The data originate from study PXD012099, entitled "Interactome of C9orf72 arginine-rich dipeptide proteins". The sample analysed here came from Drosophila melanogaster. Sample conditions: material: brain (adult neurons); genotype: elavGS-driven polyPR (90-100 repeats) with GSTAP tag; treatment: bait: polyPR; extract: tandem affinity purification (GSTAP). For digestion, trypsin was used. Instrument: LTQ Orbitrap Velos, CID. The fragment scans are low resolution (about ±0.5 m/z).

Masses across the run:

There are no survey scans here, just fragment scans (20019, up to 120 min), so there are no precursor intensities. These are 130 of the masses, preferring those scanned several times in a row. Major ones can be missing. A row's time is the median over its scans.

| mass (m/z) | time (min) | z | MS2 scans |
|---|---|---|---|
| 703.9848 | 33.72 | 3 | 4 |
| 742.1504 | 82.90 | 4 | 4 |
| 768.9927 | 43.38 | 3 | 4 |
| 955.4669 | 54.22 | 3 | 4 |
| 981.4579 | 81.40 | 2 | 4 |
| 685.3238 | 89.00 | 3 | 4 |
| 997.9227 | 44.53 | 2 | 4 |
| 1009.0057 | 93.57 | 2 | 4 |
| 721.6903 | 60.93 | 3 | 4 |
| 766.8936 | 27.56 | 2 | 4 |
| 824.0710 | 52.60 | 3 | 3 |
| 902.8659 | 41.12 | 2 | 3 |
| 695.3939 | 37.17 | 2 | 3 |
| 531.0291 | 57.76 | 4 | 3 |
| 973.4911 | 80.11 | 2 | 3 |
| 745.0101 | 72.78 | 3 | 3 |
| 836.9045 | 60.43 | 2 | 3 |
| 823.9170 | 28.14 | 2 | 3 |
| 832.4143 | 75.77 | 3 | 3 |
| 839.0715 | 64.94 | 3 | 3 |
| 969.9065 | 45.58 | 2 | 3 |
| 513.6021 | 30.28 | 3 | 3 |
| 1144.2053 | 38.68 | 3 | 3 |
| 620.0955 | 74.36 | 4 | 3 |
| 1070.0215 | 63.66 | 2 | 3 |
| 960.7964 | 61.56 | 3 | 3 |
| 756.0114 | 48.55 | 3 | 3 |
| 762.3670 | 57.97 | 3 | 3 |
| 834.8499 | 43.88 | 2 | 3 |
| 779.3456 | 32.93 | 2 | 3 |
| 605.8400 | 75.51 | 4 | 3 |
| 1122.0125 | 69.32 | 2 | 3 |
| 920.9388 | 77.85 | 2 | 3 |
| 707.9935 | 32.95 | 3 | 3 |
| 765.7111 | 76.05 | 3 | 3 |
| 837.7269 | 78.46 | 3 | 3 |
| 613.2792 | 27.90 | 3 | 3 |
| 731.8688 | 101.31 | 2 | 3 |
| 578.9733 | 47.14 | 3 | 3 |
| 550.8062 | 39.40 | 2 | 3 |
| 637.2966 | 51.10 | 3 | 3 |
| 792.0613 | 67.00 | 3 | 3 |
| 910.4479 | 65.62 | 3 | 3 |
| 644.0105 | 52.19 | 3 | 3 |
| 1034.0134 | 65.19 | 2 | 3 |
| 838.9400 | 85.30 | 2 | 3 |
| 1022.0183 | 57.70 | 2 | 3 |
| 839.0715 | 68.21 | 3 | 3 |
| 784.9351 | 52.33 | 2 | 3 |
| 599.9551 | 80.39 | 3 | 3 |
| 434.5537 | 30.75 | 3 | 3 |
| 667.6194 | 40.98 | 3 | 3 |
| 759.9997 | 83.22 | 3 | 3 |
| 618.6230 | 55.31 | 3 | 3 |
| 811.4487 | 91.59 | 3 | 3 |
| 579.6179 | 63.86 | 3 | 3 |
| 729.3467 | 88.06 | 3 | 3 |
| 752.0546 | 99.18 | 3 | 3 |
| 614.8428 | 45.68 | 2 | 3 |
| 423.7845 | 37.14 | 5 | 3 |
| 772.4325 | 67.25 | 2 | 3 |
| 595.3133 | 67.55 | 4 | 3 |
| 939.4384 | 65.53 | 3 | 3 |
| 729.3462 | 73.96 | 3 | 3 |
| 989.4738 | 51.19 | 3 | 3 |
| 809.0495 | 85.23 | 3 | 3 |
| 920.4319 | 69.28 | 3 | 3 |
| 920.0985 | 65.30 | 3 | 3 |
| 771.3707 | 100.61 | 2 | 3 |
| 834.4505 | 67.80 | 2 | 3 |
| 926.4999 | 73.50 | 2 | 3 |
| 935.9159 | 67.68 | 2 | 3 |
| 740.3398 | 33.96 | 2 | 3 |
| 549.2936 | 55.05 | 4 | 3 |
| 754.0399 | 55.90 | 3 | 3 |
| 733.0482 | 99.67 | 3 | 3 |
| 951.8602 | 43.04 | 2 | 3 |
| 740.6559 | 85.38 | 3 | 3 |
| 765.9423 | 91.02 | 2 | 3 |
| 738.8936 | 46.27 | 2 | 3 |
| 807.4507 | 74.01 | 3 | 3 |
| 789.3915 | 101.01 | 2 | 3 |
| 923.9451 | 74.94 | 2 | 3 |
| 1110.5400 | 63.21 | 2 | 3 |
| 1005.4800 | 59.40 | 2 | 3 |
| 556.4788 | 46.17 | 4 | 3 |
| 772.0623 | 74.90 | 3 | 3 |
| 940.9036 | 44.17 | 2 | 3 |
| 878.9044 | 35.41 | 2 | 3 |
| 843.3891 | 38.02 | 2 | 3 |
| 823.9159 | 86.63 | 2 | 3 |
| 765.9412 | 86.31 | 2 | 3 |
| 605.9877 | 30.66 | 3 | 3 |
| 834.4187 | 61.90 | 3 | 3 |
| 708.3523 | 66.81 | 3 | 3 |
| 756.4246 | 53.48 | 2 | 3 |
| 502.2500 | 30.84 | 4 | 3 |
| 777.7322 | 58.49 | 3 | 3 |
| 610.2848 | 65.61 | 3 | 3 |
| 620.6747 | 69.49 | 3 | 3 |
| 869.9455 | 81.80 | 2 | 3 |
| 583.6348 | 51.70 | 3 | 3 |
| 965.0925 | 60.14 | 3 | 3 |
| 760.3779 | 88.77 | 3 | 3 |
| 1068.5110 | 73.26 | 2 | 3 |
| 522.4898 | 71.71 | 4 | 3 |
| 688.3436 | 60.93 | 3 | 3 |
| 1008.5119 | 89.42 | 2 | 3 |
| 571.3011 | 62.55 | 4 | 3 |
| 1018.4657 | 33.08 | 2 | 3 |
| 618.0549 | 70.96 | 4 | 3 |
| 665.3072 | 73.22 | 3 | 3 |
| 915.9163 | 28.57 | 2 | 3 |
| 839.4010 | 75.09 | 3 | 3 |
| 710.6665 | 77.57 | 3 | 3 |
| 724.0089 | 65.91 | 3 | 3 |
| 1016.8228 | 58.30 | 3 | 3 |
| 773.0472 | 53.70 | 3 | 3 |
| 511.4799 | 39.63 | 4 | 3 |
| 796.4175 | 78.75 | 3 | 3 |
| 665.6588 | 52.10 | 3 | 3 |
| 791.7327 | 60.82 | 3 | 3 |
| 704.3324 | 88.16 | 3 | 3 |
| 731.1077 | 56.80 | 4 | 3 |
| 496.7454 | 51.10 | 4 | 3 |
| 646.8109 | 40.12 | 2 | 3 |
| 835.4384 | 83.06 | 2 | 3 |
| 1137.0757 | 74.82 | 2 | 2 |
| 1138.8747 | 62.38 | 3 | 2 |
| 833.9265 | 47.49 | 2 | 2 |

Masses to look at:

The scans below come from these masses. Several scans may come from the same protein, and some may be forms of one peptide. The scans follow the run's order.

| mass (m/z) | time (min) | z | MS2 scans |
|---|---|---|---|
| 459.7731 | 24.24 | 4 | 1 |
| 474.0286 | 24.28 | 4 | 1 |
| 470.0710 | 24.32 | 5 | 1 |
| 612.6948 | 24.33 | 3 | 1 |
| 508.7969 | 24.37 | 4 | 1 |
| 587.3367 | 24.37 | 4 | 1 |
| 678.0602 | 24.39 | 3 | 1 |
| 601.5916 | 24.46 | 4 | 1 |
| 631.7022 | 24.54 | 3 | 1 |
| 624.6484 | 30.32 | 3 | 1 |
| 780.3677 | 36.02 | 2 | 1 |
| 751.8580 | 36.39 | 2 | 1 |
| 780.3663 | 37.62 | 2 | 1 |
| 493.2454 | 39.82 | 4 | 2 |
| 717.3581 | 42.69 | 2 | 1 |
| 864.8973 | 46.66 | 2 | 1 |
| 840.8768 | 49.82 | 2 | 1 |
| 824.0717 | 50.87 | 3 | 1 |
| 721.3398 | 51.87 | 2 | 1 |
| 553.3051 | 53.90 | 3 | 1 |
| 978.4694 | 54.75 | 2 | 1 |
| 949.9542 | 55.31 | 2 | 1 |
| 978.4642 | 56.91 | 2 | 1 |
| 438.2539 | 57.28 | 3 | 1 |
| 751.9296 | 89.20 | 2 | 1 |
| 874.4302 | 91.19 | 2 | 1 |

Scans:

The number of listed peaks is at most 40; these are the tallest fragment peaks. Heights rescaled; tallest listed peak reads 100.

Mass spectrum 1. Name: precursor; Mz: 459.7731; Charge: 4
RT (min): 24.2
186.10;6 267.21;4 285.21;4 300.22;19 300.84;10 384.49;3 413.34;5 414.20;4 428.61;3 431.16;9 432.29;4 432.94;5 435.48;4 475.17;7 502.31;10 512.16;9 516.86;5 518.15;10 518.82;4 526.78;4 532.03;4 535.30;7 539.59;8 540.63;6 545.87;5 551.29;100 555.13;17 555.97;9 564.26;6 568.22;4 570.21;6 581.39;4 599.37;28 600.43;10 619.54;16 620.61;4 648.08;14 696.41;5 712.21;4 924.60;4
Hits:
1. GKVEKPKAEAAKPAAAAAK: near certain, 99%
Source protein: Large ribosomal subunit protein eL22 (RpL22, P50887)
Fragment annotation:
y5+: 431.16
y6+: 502.31
y7+: 599.37
y7++: 300.22
y10++: 435.48
y12++: 535.30
y14++: 648.08
y15++: 712.21
y16+++: 518.15
y17+++: 551.29
b2+: 186.10
b3+: 285.21
b11++: 555.13
b12++: 619.54
y7-H2O+: 581.39
y16-H2O+++: 512.16
y7+ isotope: 600.43

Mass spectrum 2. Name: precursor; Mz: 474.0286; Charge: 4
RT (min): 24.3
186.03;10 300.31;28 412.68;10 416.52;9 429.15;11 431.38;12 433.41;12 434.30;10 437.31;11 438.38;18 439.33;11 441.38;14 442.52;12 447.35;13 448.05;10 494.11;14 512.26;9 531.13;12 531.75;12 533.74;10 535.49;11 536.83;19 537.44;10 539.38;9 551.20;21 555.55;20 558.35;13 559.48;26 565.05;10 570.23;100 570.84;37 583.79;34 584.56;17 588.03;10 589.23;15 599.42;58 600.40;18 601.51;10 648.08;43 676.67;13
Hits: no reliable match

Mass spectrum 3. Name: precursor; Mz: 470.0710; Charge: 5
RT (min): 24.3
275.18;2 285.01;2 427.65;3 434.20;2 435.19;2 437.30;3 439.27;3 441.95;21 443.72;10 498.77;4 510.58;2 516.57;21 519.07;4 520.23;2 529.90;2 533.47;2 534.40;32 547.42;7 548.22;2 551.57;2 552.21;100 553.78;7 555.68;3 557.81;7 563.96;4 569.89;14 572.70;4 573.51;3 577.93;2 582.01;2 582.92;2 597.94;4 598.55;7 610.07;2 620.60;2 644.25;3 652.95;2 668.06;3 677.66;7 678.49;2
Hits:
1. AAAAAAKPAAAKPAAAKPAAASKDAGK: very likely, 90%
Source protein: Large ribosomal subunit protein eL22 (RpL22, P50887)
Fragment annotation:
b19+++: 534.40

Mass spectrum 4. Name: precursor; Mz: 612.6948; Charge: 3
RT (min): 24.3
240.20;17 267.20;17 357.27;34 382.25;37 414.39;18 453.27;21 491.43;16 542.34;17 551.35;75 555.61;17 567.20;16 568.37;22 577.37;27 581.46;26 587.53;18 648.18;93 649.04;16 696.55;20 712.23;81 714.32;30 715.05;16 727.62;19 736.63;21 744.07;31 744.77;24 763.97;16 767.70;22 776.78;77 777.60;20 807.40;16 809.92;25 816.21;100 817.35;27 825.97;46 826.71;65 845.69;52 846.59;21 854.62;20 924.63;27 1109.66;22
Same neutral mass as scan 1, at another charge and at about the same time. Recurring here: scan 1's b11++, y14++, y15++ and y17+++.
Hits:
1. GKVEKPKAEAAKPAAAAAK: very likely, 90%
Source protein: Large ribosomal subunit protein eL22 (RpL22, P50887)
Fragment annotation:
y8+: 727.62
y12+++: 357.27
y14++: 648.18
y15++: 712.23
y16++: 776.78
y17++: 825.97
y17+++: 551.35
b5+: 542.34
b11+: 1109.66
b11++: 555.61
b17++: 809.92
b18++: 845.69
b3-H2O+ or y9+++: 267.20
y16-H2O++ or b7+: 767.70

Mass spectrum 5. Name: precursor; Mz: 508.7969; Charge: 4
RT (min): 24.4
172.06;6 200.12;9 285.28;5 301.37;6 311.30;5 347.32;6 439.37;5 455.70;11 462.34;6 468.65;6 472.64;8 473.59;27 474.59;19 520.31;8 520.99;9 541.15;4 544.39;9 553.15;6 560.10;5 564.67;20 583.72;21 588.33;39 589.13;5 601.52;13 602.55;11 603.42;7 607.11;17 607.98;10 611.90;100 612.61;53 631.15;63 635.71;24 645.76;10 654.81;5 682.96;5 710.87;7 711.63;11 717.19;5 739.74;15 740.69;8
Hits:
1. [+57.0215]-AAAAAAKPAAAKPAAAKPAAASK: long shot, 10%
2. AAAAAAKPAAAKPAAAK[+57.0215]PAAASK: long shot, 10%
3. AAAAAAK[+57.0215]PAAAKPAAAKPAAASK: long shot, 5%
4. other: likely, 75%
The peaks do not settle the modification site.
Source protein: Large ribosomal subunit protein eL22 (RpL22, P50887), if the peptide is right
Fragment annotation, assuming the first:
y6+: 544.39
y16++: 710.87
y19+++: 564.67
y20+++: 588.33
y21+++: 611.90
y22+++: 635.71
b2+: 200.12
b7+: 612.61
b15++: 645.76
a2+: 172.06

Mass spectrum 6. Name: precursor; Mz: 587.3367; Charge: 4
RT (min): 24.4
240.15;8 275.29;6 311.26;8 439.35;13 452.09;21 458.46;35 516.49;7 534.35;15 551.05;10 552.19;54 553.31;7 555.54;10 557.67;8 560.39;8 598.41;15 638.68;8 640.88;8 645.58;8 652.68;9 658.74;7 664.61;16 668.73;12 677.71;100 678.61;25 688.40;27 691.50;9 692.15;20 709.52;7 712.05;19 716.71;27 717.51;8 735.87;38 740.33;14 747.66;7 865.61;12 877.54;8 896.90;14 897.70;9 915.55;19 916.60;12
Hits:
1. AAAAAAKPAAAKPAAAKPAAASKDAGK: near certain, 99%
Source protein: Large ribosomal subunit protein eL22 (RpL22, P50887)
Fragment annotation:
y3+: 275.29
y8+: 747.66
y10+: 915.55
y10++: 458.46
y15++: 677.71
y20++: 896.90
y20+++: 598.41
y22+++: 664.61
y23+++: 688.40
y24+++: 712.05
y25+++: 735.87
b7+: 555.54
b11+: 865.61
b17++: 716.71
b19+++: 534.35
y15-H2O++: 668.73
b16++ or b8+: 652.68
y10+ isotope: 916.60

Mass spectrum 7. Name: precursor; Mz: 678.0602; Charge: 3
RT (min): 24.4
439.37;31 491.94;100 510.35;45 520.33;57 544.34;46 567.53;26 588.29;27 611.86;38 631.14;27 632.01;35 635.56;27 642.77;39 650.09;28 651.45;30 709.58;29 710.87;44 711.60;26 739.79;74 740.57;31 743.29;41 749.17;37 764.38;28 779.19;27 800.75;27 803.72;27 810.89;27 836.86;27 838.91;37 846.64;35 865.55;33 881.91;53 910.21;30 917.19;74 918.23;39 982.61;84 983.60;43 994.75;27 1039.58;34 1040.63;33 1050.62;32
Hits:
1. [+57.0215]-AAAAAAKPAAAKPAAAKPAAASK: long shot, 15%
2. AAAAAAKPAAAK[+57.0215]PAAAKPAAASK: long shot, 10%
3. AAAAAAK[+57.0215]PAAAKPAAAKPAAASK: long shot, 5%
4. other: likely, 70%
The peaks do not settle the modification site.
Source protein: Large ribosomal subunit protein eL22 (RpL22, P50887), if the peptide is right
Fragment annotation, assuming the first:
y6+: 544.34
y11+: 982.61
y11++: 491.94
y16++: 710.87
y18++: 810.89
y20++: 881.91
y20+++: 588.29
y21++: 917.19
y21+++: 611.86
y22+++: 635.56
b12+: 1050.62
y11+ isotope: 983.60

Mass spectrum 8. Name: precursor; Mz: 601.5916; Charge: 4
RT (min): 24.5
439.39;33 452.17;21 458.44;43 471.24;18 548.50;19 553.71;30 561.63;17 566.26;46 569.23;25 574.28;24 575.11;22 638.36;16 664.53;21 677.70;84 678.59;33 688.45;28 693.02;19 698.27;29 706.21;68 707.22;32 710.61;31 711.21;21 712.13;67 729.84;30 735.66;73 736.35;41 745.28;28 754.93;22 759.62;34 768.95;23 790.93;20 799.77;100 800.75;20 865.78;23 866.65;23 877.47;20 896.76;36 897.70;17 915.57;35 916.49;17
Hits: none found

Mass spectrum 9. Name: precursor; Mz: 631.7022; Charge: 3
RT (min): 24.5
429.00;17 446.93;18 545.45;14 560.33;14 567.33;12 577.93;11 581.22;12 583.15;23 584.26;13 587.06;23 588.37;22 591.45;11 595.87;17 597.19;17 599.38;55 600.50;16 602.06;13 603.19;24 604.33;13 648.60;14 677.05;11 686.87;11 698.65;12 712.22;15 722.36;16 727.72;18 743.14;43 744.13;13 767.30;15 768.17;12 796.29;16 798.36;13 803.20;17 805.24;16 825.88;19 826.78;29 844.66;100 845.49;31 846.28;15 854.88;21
Hits:
1. [+57.0215]-GKVEKPKAEAAKPAAAAAK: long shot, 20%
2. GKVE[+57.0215]KPKAEAAKPAAAAAK: long shot, 10%
3. other: likely, 70%
The peaks do not settle the modification site.
Source protein: Large ribosomal subunit protein eL22 (RpL22, P50887), if the peptide is right
Fragment annotation, assuming the first:
y9+: 798.36
y15++: 712.22
b16++: 803.20
y7+ or b5+: 599.38

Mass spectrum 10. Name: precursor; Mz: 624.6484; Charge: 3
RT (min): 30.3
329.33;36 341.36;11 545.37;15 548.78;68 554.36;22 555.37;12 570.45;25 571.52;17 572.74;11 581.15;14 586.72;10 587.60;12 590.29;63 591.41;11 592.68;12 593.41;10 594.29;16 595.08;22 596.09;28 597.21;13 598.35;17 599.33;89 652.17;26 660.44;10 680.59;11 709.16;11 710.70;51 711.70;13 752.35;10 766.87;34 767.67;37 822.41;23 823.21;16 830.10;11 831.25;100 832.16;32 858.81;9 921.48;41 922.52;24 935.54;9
Hits:
1. [+57.0215]-RLQDIGVENTEDNRR: long shot, 35%
2. other: likely, 65%
Source protein: Fructose-bisphosphate aldolase (Ald1, P07764), if the peptide is right
Fragment annotation:
y11++: 652.17
y14++: 830.10
b4+: 570.45
b10++: 592.68

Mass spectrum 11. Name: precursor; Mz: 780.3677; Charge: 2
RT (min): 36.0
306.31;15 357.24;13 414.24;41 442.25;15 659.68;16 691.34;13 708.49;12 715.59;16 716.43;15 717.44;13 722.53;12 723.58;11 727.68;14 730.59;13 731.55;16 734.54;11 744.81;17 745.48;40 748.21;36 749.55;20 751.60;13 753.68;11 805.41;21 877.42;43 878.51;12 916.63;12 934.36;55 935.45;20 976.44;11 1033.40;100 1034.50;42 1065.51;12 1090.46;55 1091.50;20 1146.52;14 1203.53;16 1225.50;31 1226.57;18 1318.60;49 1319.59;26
Hits:
1. LQDIGVENTED[+57.0215]NR: long shot, 30%
2. LQDIGVENTE[+57.0215]DNR: long shot, 30%
3. LQDIGVE[+57.0215]NTEDNR: long shot, 5%
4. other: long shot, 35%
The peaks do not settle the modification site.
Source protein: Fructose-bisphosphate aldolase (Ald1, P07764), if the peptide is right
Fragment annotation, assuming the first:
y5+: 691.34
y6+: 805.41
y7+: 934.36
y8+: 1033.40
y9+: 1090.46
y10+: 1203.53
y11+: 1318.60
y11++: 659.68
b3+: 357.24
a4+: 442.25
y7+ isotope: 935.45
y8+ isotope: 1034.50
y9+ isotope: 1091.50
y11+ isotope: 1319.59

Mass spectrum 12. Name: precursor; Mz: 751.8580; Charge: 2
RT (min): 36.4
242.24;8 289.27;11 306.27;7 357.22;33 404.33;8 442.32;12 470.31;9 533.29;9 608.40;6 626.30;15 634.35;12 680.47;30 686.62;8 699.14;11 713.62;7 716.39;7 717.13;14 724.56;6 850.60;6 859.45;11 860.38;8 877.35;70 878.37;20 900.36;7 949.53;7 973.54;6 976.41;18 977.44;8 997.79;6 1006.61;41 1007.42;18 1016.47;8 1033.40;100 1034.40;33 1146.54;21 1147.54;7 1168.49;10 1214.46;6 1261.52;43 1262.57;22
Hits:
1. LQDIGVENTEDNR: near certain, 99%
Source protein: Fructose-bisphosphate aldolase (Ald1, P07764)
Fragment annotation:
y2+: 289.27
y3+: 404.33
y4+: 533.29
y5+: 634.35
y7+: 877.35
y8+: 976.41
y9+: 1033.40
y10+: 1146.54
y11+: 1261.52
b2+: 242.24
b3+: 357.22
b4+: 470.31
b6+: 626.30
b11+: 1214.46
y7-H2O+: 859.45
y9-NH3+: 1016.47
b6-H2O+: 608.40
a4+: 442.32
y7+ isotope: 878.37
y8+ isotope: 977.44
y9+ isotope: 1034.40
y10+ isotope: 1147.54
y11+ isotope: 1262.57

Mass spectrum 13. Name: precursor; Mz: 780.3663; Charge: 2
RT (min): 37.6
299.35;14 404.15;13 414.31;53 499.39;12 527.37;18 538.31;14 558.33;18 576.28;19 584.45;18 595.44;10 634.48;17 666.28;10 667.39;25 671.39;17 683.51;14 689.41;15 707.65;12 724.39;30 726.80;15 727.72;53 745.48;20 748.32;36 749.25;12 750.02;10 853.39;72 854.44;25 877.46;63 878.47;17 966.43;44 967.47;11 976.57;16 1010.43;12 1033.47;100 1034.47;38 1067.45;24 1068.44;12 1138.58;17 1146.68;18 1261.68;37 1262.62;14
Against scan 12, the neutral mass is about 57.02 Da heavier. The peaks in common include scan 12's y3+, y5+, y7+, y8+, y9+, y10+ and y11+. Shifted by that mass: that scan's b2+ to 299.35, b3+ to 414.31, b4+ to 527.37, b6+ to 683.51.
Hits:
1. [+57.0215]-LQDIGVENTEDNR: toss-up, 60%
2. other: toss-up, 40%
Source protein: Fructose-bisphosphate aldolase (Ald1, P07764), if the peptide is right
Fragment annotation:
y3+: 404.15
y5+: 634.48
y6+: 748.32
y7+: 877.46
y8+: 976.57
y9+: 1033.47
y10+: 1146.68
y11+: 1261.68
b2+: 299.35
b3+: 414.31
b4+: 527.37
b5+: 584.45
b6+: 683.51
b10-H2O+: 1138.58
a4+: 499.39
y6+ isotope: 749.25
y7+ isotope: 878.47
y9+ isotope: 1034.47
y11+ isotope: 1262.62

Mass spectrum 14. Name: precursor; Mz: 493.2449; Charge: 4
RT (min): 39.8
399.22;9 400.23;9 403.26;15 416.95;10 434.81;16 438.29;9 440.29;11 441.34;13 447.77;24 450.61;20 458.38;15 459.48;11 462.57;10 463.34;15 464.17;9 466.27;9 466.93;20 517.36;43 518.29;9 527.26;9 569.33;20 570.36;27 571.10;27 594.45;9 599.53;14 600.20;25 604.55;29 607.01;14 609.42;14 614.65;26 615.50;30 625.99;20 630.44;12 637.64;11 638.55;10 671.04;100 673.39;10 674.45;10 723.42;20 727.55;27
Hits:
1. AEKEKNEYYGQLNDLR: likely, 70%
2. other: long shot, 30%
Source protein: Isoform BABDB of Myosin heavy chain, muscle (Mhc, P05661-3) (or a close relative), if the peptide is right
Fragment annotation:
y3+: 403.26
y4+: 517.36
y5+: 630.44
b4+: 458.38
b10++: 607.01
b11++: 671.04
b12++: 727.55
y4+ isotope: 518.29

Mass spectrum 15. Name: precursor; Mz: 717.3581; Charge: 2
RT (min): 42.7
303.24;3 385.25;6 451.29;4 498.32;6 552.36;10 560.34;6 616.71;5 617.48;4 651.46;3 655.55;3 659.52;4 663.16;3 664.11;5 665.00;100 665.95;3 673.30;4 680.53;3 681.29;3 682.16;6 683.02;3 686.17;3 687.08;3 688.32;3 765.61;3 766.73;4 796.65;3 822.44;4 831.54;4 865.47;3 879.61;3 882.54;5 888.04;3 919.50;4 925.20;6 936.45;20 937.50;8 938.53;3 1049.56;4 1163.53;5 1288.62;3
Hits:
1. [+57.0215]-VNNLGNNVTFER: likely, 70%
2. other: long shot, 30%
Source protein: Large ribosomal subunit protein eL22 (RpL22, P50887), if the peptide is right
Fragment annotation:
y3+: 451.29
y4+: 552.36
y7+: 879.61
y8+: 936.45
y9+: 1049.56
b3+: 385.25
b4+: 498.32
b8+: 882.54
y8-NH3+: 919.50
b8-NH3+: 865.47
y8+ isotope: 937.50

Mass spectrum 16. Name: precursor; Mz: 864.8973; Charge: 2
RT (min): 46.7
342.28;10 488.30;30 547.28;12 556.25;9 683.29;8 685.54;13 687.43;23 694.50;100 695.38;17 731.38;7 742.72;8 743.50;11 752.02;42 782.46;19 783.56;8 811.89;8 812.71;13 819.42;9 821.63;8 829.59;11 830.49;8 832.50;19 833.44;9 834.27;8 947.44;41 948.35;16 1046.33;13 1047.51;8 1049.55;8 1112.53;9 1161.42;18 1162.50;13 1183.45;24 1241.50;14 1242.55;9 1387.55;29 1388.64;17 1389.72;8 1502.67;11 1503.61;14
Hits:
1. LLDPEDVDTNEPDEK: near certain, 99%
Source protein: Short stop, isoform H (shot, A1Z9J3)
Fragment annotation:
y4+: 488.30
y6+: 731.38
y7+: 832.50
y8+: 947.44
y9+: 1046.33
y10+: 1161.42
y12+: 1387.55
y12++: 694.50
y13+: 1502.67
y13++: 752.02
b3+: 342.28
b6+: 683.29
b7+: 782.46
b10+: 1112.53
b11+: 1241.50
y12-H2O++: 685.54
b7+ isotope: 783.56
y7+ isotope: 833.44
y8+ isotope: 948.35
y9+ isotope: 1047.51
y10+ isotope: 1162.50
b11+ isotope: 1242.55
y12+ isotope: 1388.64

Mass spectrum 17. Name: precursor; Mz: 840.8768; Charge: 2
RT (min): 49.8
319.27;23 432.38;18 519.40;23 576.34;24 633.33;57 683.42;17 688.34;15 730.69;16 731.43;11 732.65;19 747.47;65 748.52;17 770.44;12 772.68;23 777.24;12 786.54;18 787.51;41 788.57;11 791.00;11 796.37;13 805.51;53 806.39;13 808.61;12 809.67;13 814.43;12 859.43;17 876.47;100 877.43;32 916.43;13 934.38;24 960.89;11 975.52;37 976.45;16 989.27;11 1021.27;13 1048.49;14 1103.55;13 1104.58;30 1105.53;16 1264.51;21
Hits:
1. DSLTC[+57.0215]EVENGGSLGSR: near certain, 99%
Source protein: Pyruvate kinase (Pyk, O62619)
Fragment annotation:
y3+: 319.27
y4+: 432.38
y5+: 519.40
y6+: 576.34
y7+: 633.33
y8+: 747.47
y9+: 876.47
y10+: 975.52
y11+: 1104.58
y12+: 1264.51
y13++: 683.42
b7+: 805.51
b8+: 934.38
b9+: 1048.49
b10+: 1105.53
y9-NH3+: 859.43
b6-H2O+: 688.34
b7-H2O+: 787.51
b8-H2O+: 916.43
y8+ isotope: 748.52
b7-H2O+ isotope: 788.57
b7+ isotope: 806.39
y9+ isotope: 877.43
y10+ isotope: 976.45

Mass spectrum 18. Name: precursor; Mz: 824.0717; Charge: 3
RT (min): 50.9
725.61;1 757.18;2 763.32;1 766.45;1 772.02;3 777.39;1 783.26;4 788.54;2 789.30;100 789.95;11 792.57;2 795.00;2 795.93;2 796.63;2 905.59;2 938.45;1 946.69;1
Hits: no peptide assigned

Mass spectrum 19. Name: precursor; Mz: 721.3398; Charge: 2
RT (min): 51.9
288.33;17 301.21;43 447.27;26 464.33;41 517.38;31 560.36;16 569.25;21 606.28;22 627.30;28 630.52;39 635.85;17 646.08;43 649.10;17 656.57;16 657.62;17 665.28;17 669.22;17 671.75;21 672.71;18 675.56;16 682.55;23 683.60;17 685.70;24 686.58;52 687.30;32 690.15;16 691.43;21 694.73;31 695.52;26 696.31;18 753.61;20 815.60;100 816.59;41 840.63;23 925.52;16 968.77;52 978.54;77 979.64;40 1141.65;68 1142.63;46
Hits:
1. [+57.0215]-NEYYGQLNDLR: toss-up, 50%
2. NE[+57.0215]YYGQLNDLR: long shot, 35%
3. other: long shot, 15%
The peaks do not settle the modification site.
Source protein: Isoform BABDB of Myosin heavy chain, muscle (Mhc, P05661-3) (or a close relative)
Fragment annotation, assuming the first:
y2+: 288.33
y4+: 517.38
y5+: 630.52
y7+: 815.60
y8+: 978.54
y9+: 1141.65
y10++: 635.85
b2+: 301.21
b3+: 464.33
b4+: 627.30
b7+: 925.52
b3-NH3+: 447.27
y7+ isotope: 816.59
y8+ isotope: 979.64
y9+ isotope: 1142.63

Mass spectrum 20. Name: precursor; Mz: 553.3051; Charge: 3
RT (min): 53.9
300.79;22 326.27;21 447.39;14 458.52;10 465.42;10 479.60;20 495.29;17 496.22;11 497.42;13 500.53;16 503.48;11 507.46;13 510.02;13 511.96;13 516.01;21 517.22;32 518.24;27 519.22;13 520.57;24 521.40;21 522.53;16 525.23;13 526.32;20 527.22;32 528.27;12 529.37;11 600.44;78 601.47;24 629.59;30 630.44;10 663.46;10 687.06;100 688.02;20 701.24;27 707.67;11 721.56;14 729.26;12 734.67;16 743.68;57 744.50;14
Hits:
1. TAEDKLADLTPGVLSK: very likely, 90%
Source protein: Short stop, isoform H (shot, A1Z9J3)
Fragment annotation:
y5+: 503.48
y6+: 600.44
y9++: 465.42
y14++: 743.68
b7+: 729.26
b5-H2O+: 527.22
b5-H2O+ isotope: 528.27
y6+ isotope: 601.47

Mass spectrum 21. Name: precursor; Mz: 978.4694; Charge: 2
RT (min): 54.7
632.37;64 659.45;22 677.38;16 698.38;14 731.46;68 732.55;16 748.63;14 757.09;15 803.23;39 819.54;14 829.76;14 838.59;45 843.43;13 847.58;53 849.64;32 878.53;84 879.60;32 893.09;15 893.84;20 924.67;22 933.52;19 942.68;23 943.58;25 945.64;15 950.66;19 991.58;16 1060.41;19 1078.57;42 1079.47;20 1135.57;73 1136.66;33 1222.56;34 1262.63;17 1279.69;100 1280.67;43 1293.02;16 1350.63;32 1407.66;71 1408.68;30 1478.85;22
Hits:
1. YVAGSAGAGSGSLFVANH[+57.0215]AY: likely, 70%
2. other: long shot, 30%
Source protein: Fructose-bisphosphate aldolase (Ald1, P07764), if the peptide is right
Fragment annotation:
y5+: 632.37
y6+: 731.46
y8+: 991.58
y10+: 1135.57
y11+: 1222.56
y12+: 1279.69
y13+: 1350.63
y14+: 1407.66
y15+: 1478.85
y18++: 847.58
b8+: 677.38
y12-NH3+: 1262.63
b8-H2O+: 659.45
y7+ or b11+: 878.53
y9+ or b13+: 1078.57
y6+ isotope: 732.55
y10+ isotope: 1136.66
y12+ isotope: 1280.67
y14+ isotope: 1408.68

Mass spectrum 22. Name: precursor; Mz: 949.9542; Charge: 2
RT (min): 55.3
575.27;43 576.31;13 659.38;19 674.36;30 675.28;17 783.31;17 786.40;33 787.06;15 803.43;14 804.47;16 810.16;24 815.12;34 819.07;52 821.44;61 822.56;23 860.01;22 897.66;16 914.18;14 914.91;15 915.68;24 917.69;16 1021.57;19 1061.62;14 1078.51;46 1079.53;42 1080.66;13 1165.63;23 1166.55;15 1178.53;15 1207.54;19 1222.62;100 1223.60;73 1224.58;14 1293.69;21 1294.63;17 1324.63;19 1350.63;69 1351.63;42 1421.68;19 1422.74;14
Hits:
1. YVAGSAGAGSGSLFVANHAY: near certain, 99%
Source protein: Fructose-bisphosphate aldolase (Ald1, P07764)
Fragment annotation:
y5+: 575.27
y6+: 674.36
y9+: 1021.57
y10+: 1078.51
y11+: 1165.63
y12+: 1222.62
y13+: 1293.69
y14+: 1350.63
y15+: 1421.68
y17++: 783.31
y18++: 819.07
b15+: 1324.63
b8-H2O+: 659.38
b14-H2O+: 1207.54
b10-H2O+ or y7-H2O+: 803.43
y7+ or b10+: 821.44
y5+ isotope: 576.31
y6+ isotope: 675.28
y11+ isotope: 1166.55
y12+ isotope: 1223.60
y13+ isotope: 1294.63
y14+ isotope: 1351.63
y15+ isotope: 1422.74

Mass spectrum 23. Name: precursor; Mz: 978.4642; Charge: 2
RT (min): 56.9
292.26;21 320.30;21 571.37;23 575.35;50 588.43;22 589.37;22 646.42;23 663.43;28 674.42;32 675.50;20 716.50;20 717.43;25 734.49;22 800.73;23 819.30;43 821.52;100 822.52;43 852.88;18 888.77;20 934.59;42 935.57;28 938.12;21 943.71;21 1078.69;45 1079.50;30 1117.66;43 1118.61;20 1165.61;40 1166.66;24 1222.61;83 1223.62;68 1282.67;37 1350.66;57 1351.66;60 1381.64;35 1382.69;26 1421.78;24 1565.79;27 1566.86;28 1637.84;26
Hits:
1. [+57.0215]-YVAGSAGAGSGSLFVANHAY: long shot, 30%
2. other: likely, 70%
Source protein: Fructose-bisphosphate aldolase (Ald1, P07764), if the peptide is right
Fragment annotation:
y5+: 575.35
y6+: 674.42
y7+: 821.52
y8+: 934.59
y10+: 1078.69
y11+: 1165.61
y12+: 1222.61
y14+: 1350.66
y15+: 1421.78
y17+: 1565.79
y18++: 819.30
b2+: 320.30
b7+: 663.43
b8+: 734.49
b14+: 1282.67
b15+: 1381.64
b17+: 1566.86
b6-H2O+: 588.43
b7-NH3+: 646.42
b8-H2O+: 716.50
b8-NH3+: 717.43
b13-H2O+: 1117.66
a2+: 292.26
y7+ isotope: 822.52
y10+ isotope: 1079.50
b13-H2O+ isotope: 1118.61
y11+ isotope: 1166.66
y12+ isotope: 1223.62
y14+ isotope: 1351.66
b15+ isotope: 1382.69

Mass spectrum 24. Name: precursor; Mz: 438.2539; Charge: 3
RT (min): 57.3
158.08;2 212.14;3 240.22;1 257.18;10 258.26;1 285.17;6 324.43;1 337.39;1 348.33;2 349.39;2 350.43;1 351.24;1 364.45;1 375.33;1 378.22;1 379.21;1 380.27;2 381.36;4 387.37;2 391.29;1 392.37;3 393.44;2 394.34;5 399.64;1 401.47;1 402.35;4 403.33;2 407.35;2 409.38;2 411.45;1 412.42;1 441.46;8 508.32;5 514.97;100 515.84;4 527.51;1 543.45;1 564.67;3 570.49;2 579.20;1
Hits: no confident match

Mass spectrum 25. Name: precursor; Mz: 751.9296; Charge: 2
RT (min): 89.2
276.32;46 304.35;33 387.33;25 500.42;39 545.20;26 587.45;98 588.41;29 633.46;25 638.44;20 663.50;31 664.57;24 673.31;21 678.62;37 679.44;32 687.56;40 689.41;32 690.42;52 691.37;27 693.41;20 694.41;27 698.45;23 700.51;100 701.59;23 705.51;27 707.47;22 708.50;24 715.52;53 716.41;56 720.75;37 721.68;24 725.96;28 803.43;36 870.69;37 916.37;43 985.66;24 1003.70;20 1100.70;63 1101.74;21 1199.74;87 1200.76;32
Hits:
1. [+57.0215]-VFVDDGLISLIVR: toss-up, 60%
2. other: toss-up, 40%
Source protein: Pyruvate kinase (Pyk, O62619), if the peptide is right
Fragment annotation:
y3+: 387.33
y4+: 500.42
y5+: 587.45
y6+: 700.51
y8+: 870.69
y9+: 985.66
y10+: 1100.70
y11+: 1199.74
b2+: 304.35
b5+: 633.46
b6+: 690.42
b7+: 803.43
b9+: 1003.70
a2+: 276.32
y5+ isotope: 588.41
b6+ isotope: 691.37
y6+ isotope: 701.59
y10+ isotope: 1101.74
y11+ isotope: 1200.76

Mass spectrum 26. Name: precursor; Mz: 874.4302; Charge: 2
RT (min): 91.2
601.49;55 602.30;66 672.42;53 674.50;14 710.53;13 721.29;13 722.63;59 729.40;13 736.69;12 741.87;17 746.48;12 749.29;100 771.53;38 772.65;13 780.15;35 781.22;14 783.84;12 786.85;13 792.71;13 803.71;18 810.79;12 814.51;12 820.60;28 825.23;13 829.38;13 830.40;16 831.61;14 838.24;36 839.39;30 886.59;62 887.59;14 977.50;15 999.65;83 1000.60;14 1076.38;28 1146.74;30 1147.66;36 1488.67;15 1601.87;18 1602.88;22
Hits:
1. [+42.0106]-M[+15.9949]DPEAFLDVANQVIK: near certain, 99%
Source protein: GH25683p (Dmel\CG4239, Q9VXG9)
Fragment annotation:
y5+: 601.49
y6+: 672.42
y7+: 771.53
y8+: 886.59
y9+: 999.65
y10+: 1146.74
y13++: 722.63
y14++: 780.15
b5+: 602.30
b6+: 749.29
b8+: 977.50
b10+: 1147.66
b13+: 1488.67
b14+: 1601.87
a6+: 721.29
y7+ isotope: 772.65
y8+ isotope: 887.59
y9+ isotope: 1000.60
b14+ isotope: 1602.88

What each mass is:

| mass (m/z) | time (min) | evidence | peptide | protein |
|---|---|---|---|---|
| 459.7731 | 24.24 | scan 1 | GKVEKPKAEAAKPAAAAAK | RpL22 |
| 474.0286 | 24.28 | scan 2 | unlabelled | - |
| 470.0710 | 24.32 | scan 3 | AAAAAAKPAAAKPAAAKPAAASKDAGK | RpL22 |
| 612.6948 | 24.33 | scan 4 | GKVEKPKAEAAKPAAAAAK | RpL22 |
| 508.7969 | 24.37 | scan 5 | [+57.0215]-AAAAAAKPAAAKPAAAKPAAASK (only a guess) | RpL22, if the peptide is right |
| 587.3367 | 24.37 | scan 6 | AAAAAAKPAAAKPAAAKPAAASKDAGK | RpL22 |
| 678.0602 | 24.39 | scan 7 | [+57.0215]-AAAAAAKPAAAKPAAAKPAAASK (only a guess) | RpL22, if the peptide is right |
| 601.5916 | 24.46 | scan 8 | unlabelled | - |
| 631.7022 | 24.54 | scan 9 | [+57.0215]-GKVEKPKAEAAKPAAAAAK (only a guess) | RpL22, if the peptide is right |
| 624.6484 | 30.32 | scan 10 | [+57.0215]-RLQDIGVENTEDNRR (only a guess) | Ald1, if the peptide is right |
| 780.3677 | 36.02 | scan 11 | LQDIGVENTED[+57.0215]NR (only a guess) | Ald1, if the peptide is right |
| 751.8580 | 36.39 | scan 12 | LQDIGVENTEDNR | Ald1 |
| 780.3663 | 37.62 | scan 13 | [+57.0215]-LQDIGVENTEDNR (uncertain) | Ald1, if the peptide is right |
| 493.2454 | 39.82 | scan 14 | AEKEKNEYYGQLNDLR (uncertain) | Mhc (or a close relative), if the peptide is right |
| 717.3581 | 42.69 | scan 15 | [+57.0215]-VNNLGNNVTFER (uncertain) | RpL22, if the peptide is right |
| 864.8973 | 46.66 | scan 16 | LLDPEDVDTNEPDEK | shot |
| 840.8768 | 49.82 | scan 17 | DSLTC[+57.0215]EVENGGSLGSR | Pyk |
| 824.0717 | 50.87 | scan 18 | unlabelled | - |
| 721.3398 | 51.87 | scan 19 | [+57.0215]-NEYYGQLNDLR (site uncertain) | Mhc (or a close relative) |
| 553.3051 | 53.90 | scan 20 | TAEDKLADLTPGVLSK | shot |
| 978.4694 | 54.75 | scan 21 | YVAGSAGAGSGSLFVANH[+57.0215]AY (uncertain) | Ald1, if the peptide is right |
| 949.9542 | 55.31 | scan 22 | YVAGSAGAGSGSLFVANHAY | Ald1 |
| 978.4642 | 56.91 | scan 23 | [+57.0215]-YVAGSAGAGSGSLFVANHAY (only a guess) | Ald1, if the peptide is right |
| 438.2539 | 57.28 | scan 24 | unlabelled | - |
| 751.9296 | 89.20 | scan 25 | [+57.0215]-VFVDDGLISLIVR (uncertain) | Pyk, if the peptide is right |
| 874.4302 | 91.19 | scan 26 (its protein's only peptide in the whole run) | [+42.0106]-M[+15.9949]DPEAFLDVANQVIK | GH25683p (Q9VXG9) (rests on one peptide) |

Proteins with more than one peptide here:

- Scans 1, 3, 4 and 6: 2 peptides of Large ribosomal subunit protein eL22 (RpL22, P50887). These scans cover residues 33-51 and 65-91 of its 299 residues. Scans 5, 7, 9 and 15 may belong here too.
- Scans 12 and 22: 2 peptides of Fructose-bisphosphate aldolase (Ald1, P07764). These scans cover residues 44-56 and 342-361 of its 361 residues. Scans 10, 11, 13, 21 and 23 may belong here too.
- Scans 16 and 20: 2 peptides of Short stop, isoform H (shot, A1Z9J3). These scans cover residues 299-313 and 6132-6147 of its 8805 residues.